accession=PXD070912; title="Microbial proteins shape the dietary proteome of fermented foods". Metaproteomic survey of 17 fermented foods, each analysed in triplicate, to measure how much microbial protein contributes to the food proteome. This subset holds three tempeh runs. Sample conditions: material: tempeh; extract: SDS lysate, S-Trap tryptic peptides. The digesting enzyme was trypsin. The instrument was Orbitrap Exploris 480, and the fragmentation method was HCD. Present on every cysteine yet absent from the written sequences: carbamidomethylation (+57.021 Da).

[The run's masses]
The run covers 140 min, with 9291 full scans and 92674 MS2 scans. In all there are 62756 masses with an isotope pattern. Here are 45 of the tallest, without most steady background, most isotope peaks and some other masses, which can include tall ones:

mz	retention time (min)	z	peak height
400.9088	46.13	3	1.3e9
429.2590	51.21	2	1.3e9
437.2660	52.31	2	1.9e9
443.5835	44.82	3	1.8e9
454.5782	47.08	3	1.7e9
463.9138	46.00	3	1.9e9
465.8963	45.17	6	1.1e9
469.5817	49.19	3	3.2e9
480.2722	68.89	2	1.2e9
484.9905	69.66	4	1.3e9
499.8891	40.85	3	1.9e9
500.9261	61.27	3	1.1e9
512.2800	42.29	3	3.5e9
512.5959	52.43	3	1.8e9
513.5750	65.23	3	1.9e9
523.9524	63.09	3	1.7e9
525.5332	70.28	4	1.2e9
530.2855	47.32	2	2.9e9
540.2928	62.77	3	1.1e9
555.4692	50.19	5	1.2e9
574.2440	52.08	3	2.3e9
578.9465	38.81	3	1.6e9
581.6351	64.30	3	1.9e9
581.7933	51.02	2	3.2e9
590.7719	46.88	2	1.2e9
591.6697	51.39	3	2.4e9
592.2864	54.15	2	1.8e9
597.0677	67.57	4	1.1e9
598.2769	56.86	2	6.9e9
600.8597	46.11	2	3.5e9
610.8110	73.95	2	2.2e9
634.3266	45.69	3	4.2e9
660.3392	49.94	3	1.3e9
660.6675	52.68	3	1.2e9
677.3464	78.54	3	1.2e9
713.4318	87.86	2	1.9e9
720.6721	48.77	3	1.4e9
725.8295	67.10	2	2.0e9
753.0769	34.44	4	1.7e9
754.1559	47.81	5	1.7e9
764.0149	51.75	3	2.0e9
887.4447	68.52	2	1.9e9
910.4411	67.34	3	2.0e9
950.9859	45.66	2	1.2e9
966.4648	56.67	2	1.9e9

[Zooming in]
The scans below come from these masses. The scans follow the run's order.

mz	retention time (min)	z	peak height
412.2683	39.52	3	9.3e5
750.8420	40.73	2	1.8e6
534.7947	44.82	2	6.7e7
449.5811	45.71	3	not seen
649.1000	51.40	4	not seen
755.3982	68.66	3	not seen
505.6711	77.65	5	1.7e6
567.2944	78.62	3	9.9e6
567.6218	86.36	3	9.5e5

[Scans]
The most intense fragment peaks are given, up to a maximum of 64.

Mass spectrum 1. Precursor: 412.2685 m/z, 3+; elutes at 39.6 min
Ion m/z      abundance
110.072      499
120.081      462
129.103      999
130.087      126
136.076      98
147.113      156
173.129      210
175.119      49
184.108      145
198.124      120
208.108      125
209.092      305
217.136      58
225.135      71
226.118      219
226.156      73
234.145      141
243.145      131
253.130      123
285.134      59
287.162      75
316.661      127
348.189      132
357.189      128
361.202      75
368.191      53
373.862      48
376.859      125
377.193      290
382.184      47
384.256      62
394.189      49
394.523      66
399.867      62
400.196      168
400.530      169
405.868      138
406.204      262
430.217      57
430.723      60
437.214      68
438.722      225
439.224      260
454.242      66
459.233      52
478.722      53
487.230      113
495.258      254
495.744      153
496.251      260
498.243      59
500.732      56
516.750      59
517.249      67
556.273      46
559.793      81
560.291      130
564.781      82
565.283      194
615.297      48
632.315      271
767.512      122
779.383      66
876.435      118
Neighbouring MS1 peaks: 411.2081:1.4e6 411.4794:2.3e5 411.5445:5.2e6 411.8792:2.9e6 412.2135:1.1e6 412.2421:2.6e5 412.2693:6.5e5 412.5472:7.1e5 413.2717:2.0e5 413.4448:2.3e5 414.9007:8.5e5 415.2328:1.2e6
Peak assignments: 147.113 is y1 +K | 767.512 is y7 | 384.256 is y7^2+ | 243.145 is b2 +NK | 129.103 is y1-18 | 130.087 is y1-17 | 225.135 is b2-18 | 226.118 is b2-17
Rank 1: NKPKPPIVITK [0.65] / something else [0.35]
Apparently also in the isolation window: NKNPFHFNSK (3+, m/z 411.54): 234.145 is y2 | 348.189 is y3 | 357.189 is b3 | 454.242 is b4 | 495.258 is y4 | 632.315 is y5 | 779.383 is y6 | 876.435 is y7

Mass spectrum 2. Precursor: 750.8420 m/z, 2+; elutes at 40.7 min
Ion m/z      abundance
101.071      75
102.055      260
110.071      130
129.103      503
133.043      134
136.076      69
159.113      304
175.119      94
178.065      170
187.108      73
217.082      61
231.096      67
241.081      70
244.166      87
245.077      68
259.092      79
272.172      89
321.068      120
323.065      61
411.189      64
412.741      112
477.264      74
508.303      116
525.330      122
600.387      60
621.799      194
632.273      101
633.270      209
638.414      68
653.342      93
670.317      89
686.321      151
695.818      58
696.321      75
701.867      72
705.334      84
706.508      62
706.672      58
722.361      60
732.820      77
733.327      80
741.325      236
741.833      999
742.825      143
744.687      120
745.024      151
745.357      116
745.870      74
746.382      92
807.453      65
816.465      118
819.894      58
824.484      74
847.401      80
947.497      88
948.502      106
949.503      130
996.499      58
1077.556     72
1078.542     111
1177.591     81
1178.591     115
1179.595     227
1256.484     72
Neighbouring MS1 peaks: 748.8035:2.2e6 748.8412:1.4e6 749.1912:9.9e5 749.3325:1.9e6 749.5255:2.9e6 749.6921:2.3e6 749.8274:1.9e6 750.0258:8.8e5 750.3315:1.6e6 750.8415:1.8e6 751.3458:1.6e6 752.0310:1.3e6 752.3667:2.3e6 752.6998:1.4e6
Peak assignments: 175.119 is y1 +R | 272.172 is y2 +P | 525.330 is y4 +PR | 638.414 is y5 +I | 824.484 is y7 +GE | 412.741 is y7^2+ | 477.264 is y8^2+ +E | 621.799 is y10^2+ +CE | 686.321 is y11^2+ +E | 259.092 is b2 +EE | 508.303 is y4-17 | 807.453 is y7-17 | 241.081 is b2-18 | 102.055 is a1 | 231.096 is a2 | 741.833 is p-18^2+ | 133.043 is imm(C(cam))
Rank 1: EECEEGEIPRPR [0.99]

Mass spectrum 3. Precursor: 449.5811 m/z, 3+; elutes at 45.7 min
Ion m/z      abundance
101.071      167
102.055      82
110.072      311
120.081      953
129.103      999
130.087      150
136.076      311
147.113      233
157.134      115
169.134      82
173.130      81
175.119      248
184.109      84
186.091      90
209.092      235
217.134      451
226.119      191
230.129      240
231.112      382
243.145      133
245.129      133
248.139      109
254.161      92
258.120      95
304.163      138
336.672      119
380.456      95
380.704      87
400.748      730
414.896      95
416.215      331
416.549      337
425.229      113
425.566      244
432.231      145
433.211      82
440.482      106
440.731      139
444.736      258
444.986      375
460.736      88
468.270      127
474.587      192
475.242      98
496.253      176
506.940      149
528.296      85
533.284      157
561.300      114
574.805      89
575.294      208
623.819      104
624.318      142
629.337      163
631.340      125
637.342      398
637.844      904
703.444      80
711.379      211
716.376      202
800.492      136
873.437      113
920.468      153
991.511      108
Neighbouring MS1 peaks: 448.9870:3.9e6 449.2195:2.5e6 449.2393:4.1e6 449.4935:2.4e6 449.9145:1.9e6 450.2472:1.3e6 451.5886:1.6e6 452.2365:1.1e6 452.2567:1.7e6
Peak assignments: 147.113 is y1 +K | 528.296 is y4 +HLM | 629.337 is y5 +T | 716.376 is y6 +S | 432.231 is y7^2+ +F | 920.468 is y8 +G | 460.736 is y8^2+ | 991.511 is y9 +A | 496.253 is y9^2+ | 243.145 is b2 +NK | 129.103 is y1-18 | 130.087 is y1-17 | 226.119 is b2-17 | 110.072 is imm(H) | 120.081 is imm(F)
Rank 1: NKIAGFSTHLMK [0.99]

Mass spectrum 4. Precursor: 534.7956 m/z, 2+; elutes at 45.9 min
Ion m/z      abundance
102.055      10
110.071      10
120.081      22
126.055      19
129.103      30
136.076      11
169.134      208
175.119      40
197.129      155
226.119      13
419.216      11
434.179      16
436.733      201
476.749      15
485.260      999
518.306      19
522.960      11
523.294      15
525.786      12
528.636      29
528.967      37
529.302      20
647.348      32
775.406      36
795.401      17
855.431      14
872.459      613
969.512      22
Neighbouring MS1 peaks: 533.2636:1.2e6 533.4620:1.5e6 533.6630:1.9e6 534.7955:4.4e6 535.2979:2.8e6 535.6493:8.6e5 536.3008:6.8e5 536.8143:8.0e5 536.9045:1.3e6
Peak assignments: 175.119 is y1 +R | 518.306 is y4 +SQK | 647.348 is y5 +E | 775.406 is y6 +Q | 872.459 is y7 +P | 436.733 is y7^2+ | 969.512 is y8 +P | 485.260 is y8^2+ | 197.129 is b2 +VP | 855.431 is y7-17 | 476.749 is y8-17^2+ | 169.134 is a2 | 525.786 is p-18^2+ | 226.119 is int PQ | 102.055 is imm(E)
Rank 1: VPPQESQKR [0.99]

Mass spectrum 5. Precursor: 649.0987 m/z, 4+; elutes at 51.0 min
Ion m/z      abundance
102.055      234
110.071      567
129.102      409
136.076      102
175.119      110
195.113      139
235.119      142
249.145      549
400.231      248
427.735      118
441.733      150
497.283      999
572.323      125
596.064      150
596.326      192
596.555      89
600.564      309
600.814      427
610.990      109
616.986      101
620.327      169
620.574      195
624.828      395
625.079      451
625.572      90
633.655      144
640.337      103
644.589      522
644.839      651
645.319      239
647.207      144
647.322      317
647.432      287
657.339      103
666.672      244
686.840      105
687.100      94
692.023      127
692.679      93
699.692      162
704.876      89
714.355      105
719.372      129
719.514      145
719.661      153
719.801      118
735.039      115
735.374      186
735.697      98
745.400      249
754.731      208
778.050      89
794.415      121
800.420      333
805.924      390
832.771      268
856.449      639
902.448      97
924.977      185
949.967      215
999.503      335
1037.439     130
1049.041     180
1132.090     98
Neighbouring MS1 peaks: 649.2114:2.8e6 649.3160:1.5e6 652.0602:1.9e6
Peak assignments: 175.119 is y1 +R | 400.231 is y4 +PGA | 497.283 is y5 +P | 249.145 is y5^2+ | 704.876 is y13^2+ | 805.924 is y15^2+ +TT | 856.449 is y16^2+ +T | 924.977 is y17^2+ +H | 616.986 is y17^3+ | 754.731 is y21^3+ | 800.420 is y22^3+ +H | 600.564 is y22^4+ | 832.771 is y23^3+ +P | 624.828 is y23^4+ | 195.113 is b2 +PP | 745.400 is b7 | 441.733 is b8^2+ +H | 949.967 is b17^2+ | 999.503 is b18^2+ +V | 666.672 is b18^3+ | 1049.041 is b19^2+ +V | 699.692 is b19^3+ | 644.589 is p-18^4+ | 644.839 is p-17^4+ | 235.119 is int PH | 102.055 is imm(E) | 110.071 is imm(H) | 136.076 is imm(Y) | 600.814 is y22^4+ M+1 | 625.079 is y23^4+ M+1
Rank 1: PPHSVQVHTTTHRYEAGVVPPGAR [0.90]

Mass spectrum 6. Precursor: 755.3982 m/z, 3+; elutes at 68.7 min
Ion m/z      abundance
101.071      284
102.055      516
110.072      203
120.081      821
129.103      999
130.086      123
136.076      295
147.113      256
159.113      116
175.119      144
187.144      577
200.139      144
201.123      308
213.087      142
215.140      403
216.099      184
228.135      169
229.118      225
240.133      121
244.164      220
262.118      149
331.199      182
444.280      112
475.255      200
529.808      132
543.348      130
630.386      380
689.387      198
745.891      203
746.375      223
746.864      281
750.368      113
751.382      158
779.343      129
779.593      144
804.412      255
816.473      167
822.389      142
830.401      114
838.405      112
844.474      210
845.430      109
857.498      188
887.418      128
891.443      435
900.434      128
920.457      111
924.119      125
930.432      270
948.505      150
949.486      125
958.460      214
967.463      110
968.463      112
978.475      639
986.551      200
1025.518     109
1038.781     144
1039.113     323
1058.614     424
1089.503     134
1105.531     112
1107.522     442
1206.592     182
Peak assignments: 147.113 is y1 +K | 475.255 is y4 +DNV | 689.387 is y6 +TI | 804.412 is y7 +D | 891.443 is y8 +S | 978.475 is y9 +S | 1107.522 is y10 +E | 1206.592 is y11 +V | 1025.518 is y19^2+ | 215.140 is b2 +TL | 816.473 is b8 | 1058.614 is b10 +LE | 529.808 is b10^2+ | 129.103 is y1-18 | 130.086 is y1-17 | 1089.503 is y10-18 | 187.144 is a2 | 444.280 is int KTIT | 102.055 is imm(E)
Rank 1: TLTGKTITLEVESSDTIDNVK [0.90]

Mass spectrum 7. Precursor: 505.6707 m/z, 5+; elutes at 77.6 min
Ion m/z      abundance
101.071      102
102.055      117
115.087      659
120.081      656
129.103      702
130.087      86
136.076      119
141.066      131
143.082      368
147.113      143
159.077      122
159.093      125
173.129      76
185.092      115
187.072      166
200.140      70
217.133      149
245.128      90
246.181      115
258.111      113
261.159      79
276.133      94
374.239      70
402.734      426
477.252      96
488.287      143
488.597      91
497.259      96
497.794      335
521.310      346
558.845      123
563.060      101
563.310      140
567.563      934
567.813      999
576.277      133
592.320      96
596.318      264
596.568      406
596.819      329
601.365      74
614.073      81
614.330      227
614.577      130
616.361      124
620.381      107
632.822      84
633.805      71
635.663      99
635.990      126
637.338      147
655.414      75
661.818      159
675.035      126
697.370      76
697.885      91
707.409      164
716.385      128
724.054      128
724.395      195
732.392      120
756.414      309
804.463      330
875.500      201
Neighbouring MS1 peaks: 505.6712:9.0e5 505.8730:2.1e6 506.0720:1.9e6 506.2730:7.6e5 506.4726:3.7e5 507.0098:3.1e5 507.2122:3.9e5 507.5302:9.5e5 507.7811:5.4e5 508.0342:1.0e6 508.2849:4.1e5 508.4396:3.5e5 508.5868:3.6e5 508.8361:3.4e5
Peak assignments: 147.113 is y1 +K | 246.181 is y2 +V | 374.239 is y3 +Q | 521.310 is y4 +F | 261.159 is y4^2+ | 620.381 is y5 +V | 707.409 is y6 +S | 804.463 is y7 +P | 402.734 is y7^2+ | 875.500 is y8 +A | 558.845 is y10^2+ +IK | 616.361 is y11^2+ +D | 697.885 is y12^2+ +Y | 675.035 is y17^3+ | 724.054 is y18^3+ +F | 756.414 is y19^3+ +P | 143.082 is b2 +AA | 258.111 is b3 +D | 635.663 is b17^3+ | 129.103 is y1-18 | 130.087 is y1-17 | 115.087 is a2 | 101.071 is imm(Q) | 120.081 is imm(F) | 136.076 is imm(Y) | 159.093 is imm(W) | 724.395 is y18^3+ M+1
Rank 1: AADPFAKKDWYDIKAPSVFQVK [0.99]

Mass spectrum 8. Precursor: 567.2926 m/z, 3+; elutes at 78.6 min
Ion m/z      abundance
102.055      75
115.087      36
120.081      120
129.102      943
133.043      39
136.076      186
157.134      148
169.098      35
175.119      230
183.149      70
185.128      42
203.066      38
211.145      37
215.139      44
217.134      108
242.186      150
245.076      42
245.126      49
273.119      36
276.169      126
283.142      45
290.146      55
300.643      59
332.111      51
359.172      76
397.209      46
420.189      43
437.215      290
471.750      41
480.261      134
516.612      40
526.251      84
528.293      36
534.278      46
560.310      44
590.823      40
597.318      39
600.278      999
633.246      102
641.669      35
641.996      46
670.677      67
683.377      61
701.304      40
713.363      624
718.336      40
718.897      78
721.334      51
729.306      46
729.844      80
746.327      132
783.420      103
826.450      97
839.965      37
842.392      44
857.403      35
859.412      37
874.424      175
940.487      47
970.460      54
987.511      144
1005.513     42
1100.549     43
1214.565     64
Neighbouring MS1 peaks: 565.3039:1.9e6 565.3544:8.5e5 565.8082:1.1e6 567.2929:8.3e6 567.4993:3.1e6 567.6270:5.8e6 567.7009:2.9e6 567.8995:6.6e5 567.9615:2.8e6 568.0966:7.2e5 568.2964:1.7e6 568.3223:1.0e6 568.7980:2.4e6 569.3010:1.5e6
Peak assignments: 175.119 is y1 +R | 290.146 is y2 +D | 437.215 is y3 +F | 600.278 is y4 +Y | 300.643 is y4^2+ | 713.363 is y5 +L | 826.450 is y6 +L | 940.487 is y7 +N | 1214.565 is y9 +NC | 729.844 is y11^2+ +PF | 242.186 is b2 +LK | 874.424 is b7 | 987.511 is b8 +L | 273.119 is y2-17 | 420.189 is y3-17 | 721.334 is y11-17^2+ | 857.403 is b7-17 | 217.134 is int PF-28 | 245.126 is int PF | 359.172 is int PFN | 633.246 is int PFNCN | 746.327 is int PFNCNL | 120.081 is imm(F) | 133.043 is imm(C(cam)) | 136.076 is imm(Y)
Rank 1: LKPFNCNLLYFDR [0.98]

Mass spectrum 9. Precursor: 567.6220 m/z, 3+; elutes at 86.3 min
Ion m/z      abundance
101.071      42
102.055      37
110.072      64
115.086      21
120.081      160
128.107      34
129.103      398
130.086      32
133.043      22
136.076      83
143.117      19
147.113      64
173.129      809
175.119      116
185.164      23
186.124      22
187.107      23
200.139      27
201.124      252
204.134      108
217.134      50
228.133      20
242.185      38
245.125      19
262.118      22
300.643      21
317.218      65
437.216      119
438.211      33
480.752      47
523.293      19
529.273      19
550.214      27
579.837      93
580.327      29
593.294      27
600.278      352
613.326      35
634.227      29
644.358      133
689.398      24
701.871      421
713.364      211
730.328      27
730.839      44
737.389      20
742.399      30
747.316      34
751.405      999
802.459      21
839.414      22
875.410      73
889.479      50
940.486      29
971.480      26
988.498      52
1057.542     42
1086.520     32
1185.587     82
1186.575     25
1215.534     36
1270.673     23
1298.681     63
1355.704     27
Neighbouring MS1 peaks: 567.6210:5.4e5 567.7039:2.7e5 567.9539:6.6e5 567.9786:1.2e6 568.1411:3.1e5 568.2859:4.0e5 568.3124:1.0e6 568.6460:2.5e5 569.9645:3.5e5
Against scan 8, this peptide measures about 0.99 Da heavier. Recurring here: scan 8's b2, y1, y3, y4, y4^2+, y5 and y7. Shifted by that mass, divided by the ion's charge: that scan's b7 to 875.410, b8 to 988.498, y9 to 1215.534, y11^2+ to 730.328.
Peak assignments: 175.119 is y1 +R | 437.216 is y3 +FD | 600.278 is y4 +Y | 300.643 is y4^2+ | 713.364 is y5 +L | 940.486 is y7 +NL | 1215.534 is y9 +N(+0.98)C | 730.328 is y11^2+ +PF | 242.185 is b2 +LK | 875.410 is b7 | 438.211 is b7^2+ | 988.498 is b8 +L | 971.480 is b8-17 | 634.227 is int PFN(+0.98)CN | 747.316 is int PFN(+0.98)CNL | 120.081 is imm(F) | 133.043 is imm(C(cam)) | 136.076 is imm(Y)
Rank 1: LKPFN(+0.98)CNLLYFDR [0.90] / LKPFNCN(+0.98)LLYFDR [0.05]
Localization is not certain.

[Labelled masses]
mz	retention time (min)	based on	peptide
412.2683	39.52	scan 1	NKPKPPIVITK (uncertain)
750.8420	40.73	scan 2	EECEEGEIPRPR
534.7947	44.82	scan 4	VPPQESQKR
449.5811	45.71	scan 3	NKIAGFSTHLMK
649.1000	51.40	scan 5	PPHSVQVHTTTHRYEAGVVPPGAR
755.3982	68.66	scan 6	TLTGKTITLEVESSDTIDNVK
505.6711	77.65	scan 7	AADPFAKKDWYDIKAPSVFQVK
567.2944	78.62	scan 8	LKPFNCNLLYFDR
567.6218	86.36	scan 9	LKPFN(+0.98)CNLLYFDR (site uncertain)